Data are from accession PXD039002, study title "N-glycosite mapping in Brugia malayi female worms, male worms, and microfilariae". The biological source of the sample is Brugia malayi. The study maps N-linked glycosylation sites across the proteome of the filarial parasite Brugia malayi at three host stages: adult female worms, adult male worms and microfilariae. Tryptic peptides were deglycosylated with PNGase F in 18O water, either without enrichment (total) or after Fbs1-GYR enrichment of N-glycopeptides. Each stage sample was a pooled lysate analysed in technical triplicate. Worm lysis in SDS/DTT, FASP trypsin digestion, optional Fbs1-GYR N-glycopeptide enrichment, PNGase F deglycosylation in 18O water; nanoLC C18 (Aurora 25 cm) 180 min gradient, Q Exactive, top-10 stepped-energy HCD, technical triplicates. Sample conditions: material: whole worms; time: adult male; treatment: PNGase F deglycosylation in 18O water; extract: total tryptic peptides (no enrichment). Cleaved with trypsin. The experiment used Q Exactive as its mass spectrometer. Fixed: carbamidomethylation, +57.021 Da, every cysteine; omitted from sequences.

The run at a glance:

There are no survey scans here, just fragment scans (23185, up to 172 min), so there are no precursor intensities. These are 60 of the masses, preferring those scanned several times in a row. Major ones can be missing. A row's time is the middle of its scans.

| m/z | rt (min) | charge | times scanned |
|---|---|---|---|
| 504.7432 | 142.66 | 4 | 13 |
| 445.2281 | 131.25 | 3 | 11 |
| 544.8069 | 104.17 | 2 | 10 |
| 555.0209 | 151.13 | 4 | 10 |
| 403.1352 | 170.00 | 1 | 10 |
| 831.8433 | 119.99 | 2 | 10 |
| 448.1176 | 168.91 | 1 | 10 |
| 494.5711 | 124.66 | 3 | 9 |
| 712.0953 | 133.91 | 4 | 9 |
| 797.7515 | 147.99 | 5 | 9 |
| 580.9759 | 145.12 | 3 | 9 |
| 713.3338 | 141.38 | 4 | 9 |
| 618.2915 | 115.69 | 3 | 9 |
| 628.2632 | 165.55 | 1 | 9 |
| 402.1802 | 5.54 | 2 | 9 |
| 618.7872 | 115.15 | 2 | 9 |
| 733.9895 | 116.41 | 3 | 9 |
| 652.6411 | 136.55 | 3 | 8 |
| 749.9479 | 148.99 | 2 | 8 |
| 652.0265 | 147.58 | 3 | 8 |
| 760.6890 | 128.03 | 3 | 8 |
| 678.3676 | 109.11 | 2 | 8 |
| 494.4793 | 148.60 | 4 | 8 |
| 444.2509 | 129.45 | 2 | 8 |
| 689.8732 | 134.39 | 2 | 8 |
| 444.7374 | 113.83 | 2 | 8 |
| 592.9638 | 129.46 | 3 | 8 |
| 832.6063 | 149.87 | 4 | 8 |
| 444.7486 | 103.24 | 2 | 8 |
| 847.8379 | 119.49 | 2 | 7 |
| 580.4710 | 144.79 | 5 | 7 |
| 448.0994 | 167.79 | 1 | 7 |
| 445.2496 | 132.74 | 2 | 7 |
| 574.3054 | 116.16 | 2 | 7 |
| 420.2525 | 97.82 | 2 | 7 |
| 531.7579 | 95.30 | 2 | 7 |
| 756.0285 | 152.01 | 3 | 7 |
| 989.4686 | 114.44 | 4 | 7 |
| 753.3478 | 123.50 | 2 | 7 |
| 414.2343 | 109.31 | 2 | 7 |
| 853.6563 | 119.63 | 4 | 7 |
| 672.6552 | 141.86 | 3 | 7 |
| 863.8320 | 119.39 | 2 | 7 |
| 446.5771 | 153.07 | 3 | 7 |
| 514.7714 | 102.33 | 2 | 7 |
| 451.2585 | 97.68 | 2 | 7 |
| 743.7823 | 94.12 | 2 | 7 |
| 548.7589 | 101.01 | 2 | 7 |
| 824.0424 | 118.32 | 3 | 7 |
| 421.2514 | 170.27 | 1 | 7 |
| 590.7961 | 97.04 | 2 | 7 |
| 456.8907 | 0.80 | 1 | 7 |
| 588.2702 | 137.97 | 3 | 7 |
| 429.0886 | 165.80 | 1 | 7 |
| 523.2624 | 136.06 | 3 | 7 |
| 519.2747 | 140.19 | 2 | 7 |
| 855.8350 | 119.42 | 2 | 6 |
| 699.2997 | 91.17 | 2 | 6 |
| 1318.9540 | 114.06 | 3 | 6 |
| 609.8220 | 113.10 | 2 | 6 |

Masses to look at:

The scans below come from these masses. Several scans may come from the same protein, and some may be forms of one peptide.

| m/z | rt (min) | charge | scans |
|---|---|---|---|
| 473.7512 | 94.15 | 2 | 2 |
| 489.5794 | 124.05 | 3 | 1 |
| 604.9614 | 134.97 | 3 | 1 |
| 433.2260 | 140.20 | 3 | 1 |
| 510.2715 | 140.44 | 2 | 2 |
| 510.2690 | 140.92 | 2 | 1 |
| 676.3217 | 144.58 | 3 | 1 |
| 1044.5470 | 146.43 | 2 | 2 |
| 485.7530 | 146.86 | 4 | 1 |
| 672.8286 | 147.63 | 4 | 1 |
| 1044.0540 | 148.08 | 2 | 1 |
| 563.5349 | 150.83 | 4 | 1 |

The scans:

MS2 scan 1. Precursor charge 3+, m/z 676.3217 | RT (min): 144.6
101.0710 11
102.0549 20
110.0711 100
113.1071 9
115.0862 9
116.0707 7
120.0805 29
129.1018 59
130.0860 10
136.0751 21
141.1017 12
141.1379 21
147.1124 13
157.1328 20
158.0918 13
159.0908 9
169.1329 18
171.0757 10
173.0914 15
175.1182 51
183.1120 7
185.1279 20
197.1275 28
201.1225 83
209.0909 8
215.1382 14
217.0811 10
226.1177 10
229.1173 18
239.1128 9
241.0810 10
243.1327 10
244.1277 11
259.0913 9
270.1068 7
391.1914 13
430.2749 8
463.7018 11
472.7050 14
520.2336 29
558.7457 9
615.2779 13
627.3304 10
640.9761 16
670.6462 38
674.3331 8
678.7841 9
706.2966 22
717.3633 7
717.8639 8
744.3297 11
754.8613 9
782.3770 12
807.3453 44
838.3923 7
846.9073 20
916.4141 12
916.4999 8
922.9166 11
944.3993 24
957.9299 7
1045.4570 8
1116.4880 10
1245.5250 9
Plausible peptides: no peptide assigned

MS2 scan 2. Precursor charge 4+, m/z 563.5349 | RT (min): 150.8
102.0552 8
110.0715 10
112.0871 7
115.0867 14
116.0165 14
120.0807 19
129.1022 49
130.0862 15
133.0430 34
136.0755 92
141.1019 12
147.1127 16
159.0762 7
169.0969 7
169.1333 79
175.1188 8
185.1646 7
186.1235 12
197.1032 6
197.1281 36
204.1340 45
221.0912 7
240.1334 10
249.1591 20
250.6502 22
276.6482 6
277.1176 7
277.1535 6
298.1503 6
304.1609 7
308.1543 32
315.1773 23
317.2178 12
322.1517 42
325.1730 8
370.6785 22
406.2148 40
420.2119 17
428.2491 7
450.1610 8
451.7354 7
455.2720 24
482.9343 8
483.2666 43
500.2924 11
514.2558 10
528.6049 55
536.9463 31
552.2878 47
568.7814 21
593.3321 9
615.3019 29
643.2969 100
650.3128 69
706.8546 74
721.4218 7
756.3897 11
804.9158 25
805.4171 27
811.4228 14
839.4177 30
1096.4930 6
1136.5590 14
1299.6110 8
Plausible peptides: {"TGRPACPVIYGNDEKFEIGK": "99%"}
Fragment matches: {"y1 +K": 147.1127, "y2 +G": 204.1340, "y3 +I": 317.2178, "y5 +FE": 593.3321, "y6 +K": 721.4218, "y10": 1136.5590, "y10^2": 568.7814, "y11 +Y": 1299.6110, "y11^2": 650.3128, "y12^2 +I": 706.8546, "y13^2 +V": 756.3897, "y14^2 +P": 804.9158, "y14^3": 536.9463, "b2 +TG": 159.0762, "b3 +R": 315.1773, "b5 +PA": 483.2666, "b6 +C": 643.2969, "b6^2": 322.1517, "b7^2 +P": 370.6785, "b8 +V": 839.4177, "b8^2": 420.2119, "y1-H2O": 129.1022, "y1-NH3": 130.0862, "y2-H2O": 186.1235, "y4-H2O": 428.2491, "b3-NH3": 298.1503, "a5": 455.2720, "a6": 615.3019, "a8": 811.4228, "internal-PA-CO": 141.1019, "internal-PA": 169.0969, "internal-PV-CO": 169.1333, "internal-PV": 197.1281, "internal-YG": 221.0912, "internal-IY-CO": 249.1591, "internal-FE": 277.1176, "internal-IY": 277.1535, "internal-YGND": 450.1610, "Imm-E": 102.0552, "Imm-R-NH3": 112.0871, "Imm-F": 120.0807, "Imm-C(cam)": 133.0430, "Imm-Y": 136.0755, "y14^2+i": 805.4171}

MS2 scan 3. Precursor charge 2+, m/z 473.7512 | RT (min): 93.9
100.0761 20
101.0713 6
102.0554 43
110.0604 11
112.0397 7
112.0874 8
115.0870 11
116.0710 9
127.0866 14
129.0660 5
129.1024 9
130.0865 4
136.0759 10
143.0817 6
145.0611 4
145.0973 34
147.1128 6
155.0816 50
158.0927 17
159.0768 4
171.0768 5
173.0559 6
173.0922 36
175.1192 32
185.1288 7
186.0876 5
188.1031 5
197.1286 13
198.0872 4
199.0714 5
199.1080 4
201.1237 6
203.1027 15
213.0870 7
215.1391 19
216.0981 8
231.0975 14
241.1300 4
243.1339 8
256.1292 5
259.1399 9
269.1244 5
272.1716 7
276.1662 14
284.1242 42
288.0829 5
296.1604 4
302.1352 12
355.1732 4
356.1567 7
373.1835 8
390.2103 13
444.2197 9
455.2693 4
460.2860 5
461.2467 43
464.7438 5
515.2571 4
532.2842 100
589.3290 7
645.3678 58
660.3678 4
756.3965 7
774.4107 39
Plausible peptides: {"ATELAANTR": "99%"}
Fragment matches: {"y1 +R": 175.1192, "y2 +T": 276.1662, "y3 +N": 390.2103, "y4 +A": 461.2467, "y5 +A": 532.2842, "y6 +L": 645.3678, "y7 +E": 774.4107, "b2 +AT": 173.0922, "b3 +E": 302.1352, "y1-NH3": 158.0927, "y2-NH3": 259.1399, "y3-NH3": 373.1835, "y4-NH3": 444.2197, "y5-NH3": 515.2571, "y7-H2O": 756.3965, "b2-H2O": 155.0816, "b3-H2O": 284.1242, "a2": 145.0973, "precursor-H2O^2": 464.7438, "internal-AA-CO": 115.0870, "internal-AA": 143.0817, "internal-LA": 185.1288, "internal-AN": 186.0876, "internal-NT-CO": 188.1031, "internal-NT-H2O": 198.0872, "internal-TE-CO": 203.1027, "internal-TE-H2O": 213.0870, "internal-EL-CO": 215.1391, "internal-NT": 216.0981, "internal-TE": 231.0975, "internal-EL": 243.1339, "Imm-E": 102.0554, "Imm-R-NH3": 112.0874}

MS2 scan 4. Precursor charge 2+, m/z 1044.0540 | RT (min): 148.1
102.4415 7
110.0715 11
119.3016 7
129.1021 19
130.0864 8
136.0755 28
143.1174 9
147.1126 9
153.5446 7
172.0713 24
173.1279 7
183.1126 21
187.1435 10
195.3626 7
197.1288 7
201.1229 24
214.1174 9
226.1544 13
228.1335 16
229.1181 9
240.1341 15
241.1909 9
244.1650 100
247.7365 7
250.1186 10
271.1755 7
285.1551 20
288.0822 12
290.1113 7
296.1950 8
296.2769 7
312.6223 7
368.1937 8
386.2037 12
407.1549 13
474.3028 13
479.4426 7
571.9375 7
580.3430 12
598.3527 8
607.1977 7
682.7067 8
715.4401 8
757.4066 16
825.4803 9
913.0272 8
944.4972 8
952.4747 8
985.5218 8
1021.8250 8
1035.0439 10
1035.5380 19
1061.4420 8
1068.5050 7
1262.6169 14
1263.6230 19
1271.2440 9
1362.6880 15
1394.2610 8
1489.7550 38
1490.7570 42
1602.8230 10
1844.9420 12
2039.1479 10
Plausible peptides: {"VTLNGIGAVNYEVGDDLIPK": "90%"}
Fragment matches: {"y1 +K": 147.1126, "y2 +P": 244.1650, "y7": 757.4066, "y9 +EV": 985.5218, "y11 +NY": 1262.6169, "y14 +GAV": 1489.7550, "y15 +I": 1602.8230, "b2 +VT": 201.1229, "b6": 598.3527, "b9 +GAV": 825.4803, "y1-H2O": 129.1021, "y1-NH3": 130.0864, "y2-H2O": 226.1544, "b2-H2O": 183.1126, "b3-H2O": 296.1950, "b6-H2O": 580.3430, "a2": 173.1279, "precursor-H2O^2": 1035.0439, "precursor-NH3^2": 1035.5380, "internal-NG": 172.0713, "internal-VN": 214.1174, "internal-LN": 228.1335, "internal-EV": 229.1181, "internal-LNG": 285.1551, "internal-GDD": 288.0822, "internal-TLNG": 386.2037, "internal-NYE": 407.1549, "Imm-Y": 136.0755, "y11+i": 1263.6230, "y14+i": 1490.7570}

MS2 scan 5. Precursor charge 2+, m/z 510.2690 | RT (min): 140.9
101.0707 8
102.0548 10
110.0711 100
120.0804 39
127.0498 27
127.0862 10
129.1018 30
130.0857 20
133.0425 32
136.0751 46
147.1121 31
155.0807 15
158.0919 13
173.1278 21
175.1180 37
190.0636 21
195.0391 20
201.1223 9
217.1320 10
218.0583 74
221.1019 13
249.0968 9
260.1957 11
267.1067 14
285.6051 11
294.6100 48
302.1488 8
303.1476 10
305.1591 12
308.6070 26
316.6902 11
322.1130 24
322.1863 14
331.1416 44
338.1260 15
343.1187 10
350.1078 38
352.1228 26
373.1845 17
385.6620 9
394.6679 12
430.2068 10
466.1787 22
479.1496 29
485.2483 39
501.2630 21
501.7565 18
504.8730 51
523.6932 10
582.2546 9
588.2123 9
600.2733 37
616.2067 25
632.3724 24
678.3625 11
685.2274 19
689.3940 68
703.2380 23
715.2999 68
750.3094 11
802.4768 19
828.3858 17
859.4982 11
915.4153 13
Plausible peptides: {"CGLGPFQIK": "99%"}
Fragment matches: {"y1 +K": 147.1121, "y2 +I": 260.1957, "y5 +PFQ": 632.3724, "y5^2": 316.6902, "y6 +G": 689.3940, "y7 +L": 802.4768, "y8 +G": 859.4982, "b2 +CG": 218.0583, "b3 +L": 331.1416, "y1-H2O": 129.1018, "y1-NH3": 130.0857, "a1": 133.0425, "a2": 190.0636, "a3": 303.1476, "precursor-H2O^2": 501.2630, "precursor-NH3^2": 501.7565, "internal-GPF": 302.1488, "internal-PFQ": 373.1845, "internal-GPFQ": 430.2068, "Imm-Q": 101.0707, "Imm-F": 120.0804}

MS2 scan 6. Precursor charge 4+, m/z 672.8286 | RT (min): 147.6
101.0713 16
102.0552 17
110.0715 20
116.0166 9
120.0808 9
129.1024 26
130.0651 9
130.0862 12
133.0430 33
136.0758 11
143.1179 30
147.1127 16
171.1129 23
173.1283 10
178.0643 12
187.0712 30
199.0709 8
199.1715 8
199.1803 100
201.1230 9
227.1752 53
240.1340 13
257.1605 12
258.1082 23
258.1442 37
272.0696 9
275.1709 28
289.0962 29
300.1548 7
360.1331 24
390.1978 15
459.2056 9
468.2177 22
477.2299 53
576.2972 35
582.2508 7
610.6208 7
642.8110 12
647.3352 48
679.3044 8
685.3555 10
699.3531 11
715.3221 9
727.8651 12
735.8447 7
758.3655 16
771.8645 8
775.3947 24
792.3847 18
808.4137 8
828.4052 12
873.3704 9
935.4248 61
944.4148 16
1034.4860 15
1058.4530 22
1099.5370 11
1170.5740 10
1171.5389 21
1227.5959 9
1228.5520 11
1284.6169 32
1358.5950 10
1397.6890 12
Plausible peptides: {"IITVEDHYQAGGIGEAVCQAVSDQK": "99%"}
Fragment matches: {"y1 +K": 147.1127, "y2 +Q": 275.1709, "y3 +D": 390.1978, "y4 +S": 477.2299, "y5 +V": 576.2972, "y6 +A": 647.3352, "y7 +Q": 775.3947, "y8 +C": 935.4248, "y8^2": 468.2177, "y9 +V": 1034.4860, "b2 +II": 227.1752, "b7": 808.4137, "b9 +YQ": 1099.5370, "b10 +A": 1170.5740, "b11 +G": 1227.5959, "b12 +G": 1284.6169, "b12^2": 642.8110, "b13 +I": 1397.6890, "b13^2": 699.3531, "b14^2 +G": 727.8651, "b15^2 +E": 792.3847, "y1-H2O": 129.1024, "y1-NH3": 130.0862, "y2-H2O": 257.1605, "y2-NH3": 258.1442, "y7-NH3": 758.3655, "y8-H2O^2": 459.2056, "a2": 199.1803, "internal-GI-CO": 143.1179, "internal-GI": 171.1129, "internal-TV-CO": 173.1283, "internal-GE": 187.0712, "internal-TV": 201.1230, "internal-GEA": 258.1082, "internal-CQ": 289.0962, "internal-IGE": 300.1548, "internal-CQA": 360.1331, "Imm-Q": 101.0713, "Imm-E": 102.0552, "Imm-H": 110.0715, "Imm-C(cam)": 133.0430, "Imm-Y": 136.0758}

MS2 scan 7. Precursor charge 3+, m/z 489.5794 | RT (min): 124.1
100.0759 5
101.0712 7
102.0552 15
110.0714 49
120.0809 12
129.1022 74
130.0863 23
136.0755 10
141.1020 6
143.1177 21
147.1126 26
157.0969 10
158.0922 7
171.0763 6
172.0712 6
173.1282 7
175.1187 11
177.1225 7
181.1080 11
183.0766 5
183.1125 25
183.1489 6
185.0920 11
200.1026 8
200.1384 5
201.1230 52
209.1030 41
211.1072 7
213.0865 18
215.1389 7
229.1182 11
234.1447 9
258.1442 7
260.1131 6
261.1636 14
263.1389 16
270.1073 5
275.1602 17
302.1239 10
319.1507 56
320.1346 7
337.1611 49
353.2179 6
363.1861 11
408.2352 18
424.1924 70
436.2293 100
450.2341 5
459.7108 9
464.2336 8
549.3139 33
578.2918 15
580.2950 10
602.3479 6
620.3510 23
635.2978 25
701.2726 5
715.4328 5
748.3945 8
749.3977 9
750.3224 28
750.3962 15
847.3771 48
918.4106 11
Plausible peptides: {"HAQVIAPDGNTSEK": "99%"}
Fragment matches: {"y1 +K": 147.1126, "y3 +SE": 363.1861, "y4 +T": 464.2336, "y6 +GN": 635.2978, "y7 +D": 750.3224, "y8 +P": 847.3771, "y8^2": 424.1924, "y9 +A": 918.4106, "y9^2": 459.7108, "b2 +HA": 209.1030, "b3 +Q": 337.1611, "b4 +V": 436.2293, "b5 +I": 549.3139, "b5^2": 275.1602, "b6 +A": 620.3510, "y1-H2O": 129.1022, "y1-NH3": 130.0863, "y2-H2O": 258.1442, "b3-H2O": 319.1507, "b3-NH3": 320.1346, "a2": 181.1080, "a4": 408.2352, "internal-GN": 172.0712, "internal-PD-CO": 185.0920, "internal-AQ": 200.1026, "internal-PD": 213.0865, "internal-PDG": 270.1073, "Imm-Q": 101.0712, "Imm-E": 102.0552, "Imm-H": 110.0714}

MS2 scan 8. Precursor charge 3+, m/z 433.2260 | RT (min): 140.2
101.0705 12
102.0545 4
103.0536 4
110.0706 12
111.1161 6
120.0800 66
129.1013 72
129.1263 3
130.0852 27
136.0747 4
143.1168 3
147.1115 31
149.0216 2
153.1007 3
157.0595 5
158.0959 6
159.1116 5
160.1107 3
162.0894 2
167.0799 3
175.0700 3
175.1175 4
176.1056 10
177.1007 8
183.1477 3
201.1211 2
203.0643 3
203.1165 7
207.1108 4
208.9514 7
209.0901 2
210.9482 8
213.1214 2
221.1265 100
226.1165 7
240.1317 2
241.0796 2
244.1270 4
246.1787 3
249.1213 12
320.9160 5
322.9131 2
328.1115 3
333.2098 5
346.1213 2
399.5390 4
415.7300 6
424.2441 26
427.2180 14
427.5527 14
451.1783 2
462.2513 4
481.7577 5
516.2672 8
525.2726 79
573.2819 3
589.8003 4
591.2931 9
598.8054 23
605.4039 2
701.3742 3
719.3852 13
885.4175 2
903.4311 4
Plausible peptides: {"TFSDKKEESVK": "99%"}
Fragment matches: {"y1 +K": 147.1115, "y2 +V": 246.1787, "y3 +S": 333.2098, "y4 +E": 462.2513, "y5 +E": 591.2931, "y6 +K": 719.3852, "y7^2 +K": 424.2441, "y8^2 +D": 481.7577, "y9^2 +S": 525.2726, "y10^2 +F": 598.8054, "y10^3": 399.5390, "b2 +TF": 249.1213, "b4 +SD": 451.1783, "y1-H2O": 129.1013, "y1-NH3": 130.0852, "y5-H2O": 573.2819, "y6-H2O": 701.3742, "y7-NH3^2": 415.7300, "y9-H2O^2": 516.2672, "y10-H2O^2": 589.8003, "a2": 221.1265, "precursor-H2O^3": 427.2180, "internal-SD-CO": 175.0700, "internal-SD": 203.0643, "internal-DK": 244.1270, "internal-EES-H2O": 328.1115, "internal-EES": 346.1213, "Imm-E": 102.0545, "Imm-F": 120.0800, "precursor-H2O^3+i": 427.5527}

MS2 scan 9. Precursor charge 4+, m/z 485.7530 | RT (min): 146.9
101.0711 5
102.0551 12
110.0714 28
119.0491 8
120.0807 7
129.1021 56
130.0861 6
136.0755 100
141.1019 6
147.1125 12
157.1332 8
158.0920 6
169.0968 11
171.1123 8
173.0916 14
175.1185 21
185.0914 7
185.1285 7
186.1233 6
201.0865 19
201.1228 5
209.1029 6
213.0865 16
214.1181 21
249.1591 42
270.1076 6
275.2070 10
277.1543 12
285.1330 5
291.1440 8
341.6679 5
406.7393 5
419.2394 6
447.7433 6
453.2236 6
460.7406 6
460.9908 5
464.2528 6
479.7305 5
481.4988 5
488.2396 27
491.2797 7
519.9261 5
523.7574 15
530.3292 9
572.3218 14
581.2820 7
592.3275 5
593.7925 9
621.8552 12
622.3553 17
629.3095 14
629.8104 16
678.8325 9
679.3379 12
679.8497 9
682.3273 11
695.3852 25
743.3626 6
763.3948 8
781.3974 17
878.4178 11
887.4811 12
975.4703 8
Plausible peptides: {"TPFHAQVIAPDGNTSEKK": "99%"}
Fragment matches: {"y1 +K": 147.1125, "y2 +K": 275.2070, "y4 +SE": 491.2797, "y5 +T": 592.3275, "y7 +GN": 763.3948, "y8 +D": 878.4178, "y9 +P": 975.4703, "y9^2": 488.2396, "y10^2 +A": 523.7574, "b6": 682.3273, "b6^2": 341.6679, "b7 +V": 781.3974, "b8^2 +I": 447.7433, "y1-H2O": 129.1021, "y1-NH3": 130.0861, "y9-NH3^2": 479.7305, "a2": 171.1123, "precursor-NH3^4": 481.4988, "internal-PDG": 270.1076, "internal-PFHA": 453.2236, "internal-PFHAQ": 581.2820, "Imm-Q": 101.0711, "Imm-E": 102.0551, "Imm-H": 110.0714, "Imm-F": 120.0807}

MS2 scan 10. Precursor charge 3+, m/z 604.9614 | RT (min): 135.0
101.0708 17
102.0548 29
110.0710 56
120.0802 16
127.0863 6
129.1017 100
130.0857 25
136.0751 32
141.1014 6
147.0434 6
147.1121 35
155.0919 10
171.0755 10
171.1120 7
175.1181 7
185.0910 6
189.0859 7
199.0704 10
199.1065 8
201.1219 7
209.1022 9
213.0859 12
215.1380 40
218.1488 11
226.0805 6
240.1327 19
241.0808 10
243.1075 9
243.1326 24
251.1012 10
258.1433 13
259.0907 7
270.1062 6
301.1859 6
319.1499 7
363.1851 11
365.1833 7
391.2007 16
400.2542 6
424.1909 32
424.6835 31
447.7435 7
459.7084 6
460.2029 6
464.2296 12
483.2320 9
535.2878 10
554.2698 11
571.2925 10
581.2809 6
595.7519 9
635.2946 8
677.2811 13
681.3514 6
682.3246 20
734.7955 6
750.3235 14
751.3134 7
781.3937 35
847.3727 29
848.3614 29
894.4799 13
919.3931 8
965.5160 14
Plausible peptides: {"TPFHAQVIAPDGDTSEK": "99%"}
Fragment matches: {"y1 +K": 147.1121, "y3 +SE": 363.1851, "y4 +T": 464.2296, "y7 +DGD": 751.3134, "y8 +P": 848.3614, "y8^2": 424.6835, "y9 +A": 919.3931, "y9^2": 460.2029, "b2 +TP": 199.1065, "b4 +FH": 483.2320, "b5 +A": 554.2698, "b6 +Q": 682.3246, "b7 +V": 781.3937, "b7^2": 391.2007, "b8 +I": 894.4799, "b8^2": 447.7435, "b9 +A": 965.5160, "y1-H2O": 129.1017, "y1-NH3": 130.0857, "y2-H2O": 258.1433, "a2": 171.1120, "internal-PDG": 270.1062, "internal-PFHAQ": 581.2809, "Imm-Q": 101.0708, "Imm-E": 102.0548, "Imm-H": 110.0710, "Imm-F": 120.0802}

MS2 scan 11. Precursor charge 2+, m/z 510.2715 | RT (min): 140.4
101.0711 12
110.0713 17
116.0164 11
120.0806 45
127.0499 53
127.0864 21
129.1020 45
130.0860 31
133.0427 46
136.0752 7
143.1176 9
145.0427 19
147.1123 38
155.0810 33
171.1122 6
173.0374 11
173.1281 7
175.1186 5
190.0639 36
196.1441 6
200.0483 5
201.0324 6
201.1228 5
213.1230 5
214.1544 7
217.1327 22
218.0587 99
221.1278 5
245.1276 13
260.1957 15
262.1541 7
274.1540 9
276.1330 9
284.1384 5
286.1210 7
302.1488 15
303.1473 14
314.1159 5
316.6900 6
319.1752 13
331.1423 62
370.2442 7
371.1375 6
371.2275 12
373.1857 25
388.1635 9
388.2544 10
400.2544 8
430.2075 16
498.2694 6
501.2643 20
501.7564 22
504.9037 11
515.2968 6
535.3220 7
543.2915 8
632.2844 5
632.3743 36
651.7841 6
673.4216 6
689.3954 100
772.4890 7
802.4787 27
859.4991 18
Same precursor as scan 5. Shared peaks include scan 5's b3, y1, y2, y5, y5^2, y6, y7 and y8.
Plausible peptides: {"CGLGPFQIK": "99%"}
Fragment matches: {"y1 +K": 147.1123, "y2 +I": 260.1957, "y3 +Q": 388.2544, "y4 +F": 535.3220, "y5 +P": 632.3743, "y5^2": 316.6900, "y6 +G": 689.3954, "y7 +L": 802.4787, "y8 +G": 859.4991, "b2 +CG": 218.0587, "b3 +L": 331.1423, "b4 +G": 388.1635, "b6 +PF": 632.2844, "y1-H2O": 129.1020, "y1-NH3": 130.0860, "y3-H2O": 370.2442, "y3-NH3": 371.2275, "b2-H2O": 200.0483, "a1": 133.0427, "a2": 190.0639, "a3": 303.1473, "precursor-H2O^2": 501.2643, "precursor-NH3^2": 501.7564, "internal-GP-CO": 127.0864, "internal-GL-CO": 143.1176, "internal-GP": 155.0810, "internal-GL": 171.1122, "internal-PF-CO": 217.1327, "internal-PF": 245.1276, "internal-FQ": 276.1330, "internal-GPF": 302.1488, "internal-PFQ": 373.1857, "internal-GPFQ": 430.2075, "Imm-Q": 101.0711, "Imm-F": 120.0806}

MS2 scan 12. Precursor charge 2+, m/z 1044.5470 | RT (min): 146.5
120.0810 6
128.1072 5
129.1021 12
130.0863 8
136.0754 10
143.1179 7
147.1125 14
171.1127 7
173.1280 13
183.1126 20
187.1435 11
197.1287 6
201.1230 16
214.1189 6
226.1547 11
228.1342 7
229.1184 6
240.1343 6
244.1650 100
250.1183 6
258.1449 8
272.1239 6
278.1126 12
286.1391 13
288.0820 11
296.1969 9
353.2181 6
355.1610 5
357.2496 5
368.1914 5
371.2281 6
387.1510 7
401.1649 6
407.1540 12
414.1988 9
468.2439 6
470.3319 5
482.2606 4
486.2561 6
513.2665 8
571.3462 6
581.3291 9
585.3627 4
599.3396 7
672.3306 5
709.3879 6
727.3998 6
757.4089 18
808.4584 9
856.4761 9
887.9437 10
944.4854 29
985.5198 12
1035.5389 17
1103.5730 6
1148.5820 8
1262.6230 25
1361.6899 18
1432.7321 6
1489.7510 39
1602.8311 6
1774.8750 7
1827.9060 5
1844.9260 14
Compared with scan 4, the neutral mass is about 0.99 Da heavier. Recurring here: that scan's b2, y1, y2, y7, y9, y11, y14 and y15. Moved by the same mass: scan 4's b6 to 599.3396.
Plausible peptides: {"VTLN(+0.98)GIGAVNYEVGDDLIPK": "95%"}
Fragment matches: {"y1 +K": 147.1125, "y2 +P": 244.1650, "y3 +I": 357.2496, "y4 +L": 470.3319, "y5 +D": 585.3627, "y7 +GD": 757.4089, "y8 +V": 856.4761, "y9 +E": 985.5198, "y10 +Y": 1148.5820, "y11 +N": 1262.6230, "y12 +V": 1361.6899, "y13 +A": 1432.7321, "y14 +G": 1489.7510, "y15 +I": 1602.8311, "y17 +N(+0.98)G": 1774.8750, "y17^2": 887.9437, "y18^2 +L": 944.4854, "b2 +VT": 201.1230, "b5 +LN(+0.98)G": 486.2561, "b6 +I": 599.3396, "b8 +GA": 727.3998, "b11 +VNY": 1103.5730, "b18": 1844.9260, "y1-H2O": 129.1021, "y1-NH3": 130.0863, "y2-H2O": 226.1547, "b2-H2O": 183.1126, "b3-H2O": 296.1969, "b5-H2O": 468.2439, "b6-H2O": 581.3291, "b8-H2O": 709.3879, "b9-H2O": 808.4584, "b18-NH3": 1827.9060, "a2": 173.1280, "a6": 571.3462, "precursor-H2O^2": 1035.5389, "internal-GI-CO": 143.1179, "internal-GI": 171.1127, "internal-VN": 214.1189, "internal-GIG": 228.1342, "internal-LN(+0.98)": 229.1184, "internal-NY-CO": 250.1183, "internal-VGD": 272.1239, "internal-NY": 278.1126, "internal-LN(+0.98)G": 286.1391, "internal-GDD": 288.0820, "internal-VGDD": 387.1510, "internal-EVGD": 401.1649, "internal-NYE": 407.1540, "Imm-Y": 136.0754}

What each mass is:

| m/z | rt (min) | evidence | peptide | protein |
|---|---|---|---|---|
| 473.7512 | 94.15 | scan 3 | ATELAANTR | bma-tkt-1 |
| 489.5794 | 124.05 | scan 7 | HAQVIAPDGNTSEK | Bm7564 (A0A0H5SEY1) |
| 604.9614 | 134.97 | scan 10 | TPFHAQVIAPDGDTSEK | Bm7564 (A0A0H5SEY1) (or a close relative) |
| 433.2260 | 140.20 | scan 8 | TFSDKKEESVK | Bm7564 (A0A0H5SEY1) |
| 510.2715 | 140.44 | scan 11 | CGLGPFQIK | Bm7564 (A0A0H5SEY1) |
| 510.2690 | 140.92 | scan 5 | CGLGPFQIK | Bm7564 (A0A0H5SEY1) |
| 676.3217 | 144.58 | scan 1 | unknown | - |
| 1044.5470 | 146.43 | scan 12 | VTLN(+0.98)GIGAVNYEVGDDLIPK | Bm7564 (A0A0H5SEY1) |
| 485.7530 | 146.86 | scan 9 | TPFHAQVIAPDGNTSEKK | Bm7564 (A0A0H5SEY1) |
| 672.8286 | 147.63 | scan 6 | IITVEDHYQAGGIGEAVCQAVSDQK | bma-tkt-1 |
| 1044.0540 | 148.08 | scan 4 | VTLNGIGAVNYEVGDDLIPK | Bm7564 (A0A0H5SEY1) |
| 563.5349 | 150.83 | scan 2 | TGRPACPVIYGNDEKFEIGK | bma-tkt-1 |

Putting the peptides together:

- Scans 2, 3 and 6: 3 peptides of Transketolase (bma-tkt-1, A0A0K0IYT1). These scans cover residues 455-463, 470-489 and 554-578 of its 622 residues.
- Scans 4, 5, 7, 8, 9, 10, 11 and 12: 6 peptides of Bm7564 (Bm7564, A0A0H5SEY1). These scans cover residues 35-52 and 69-108 of its 139 residues. 1 of the peptides could also come from a close relative.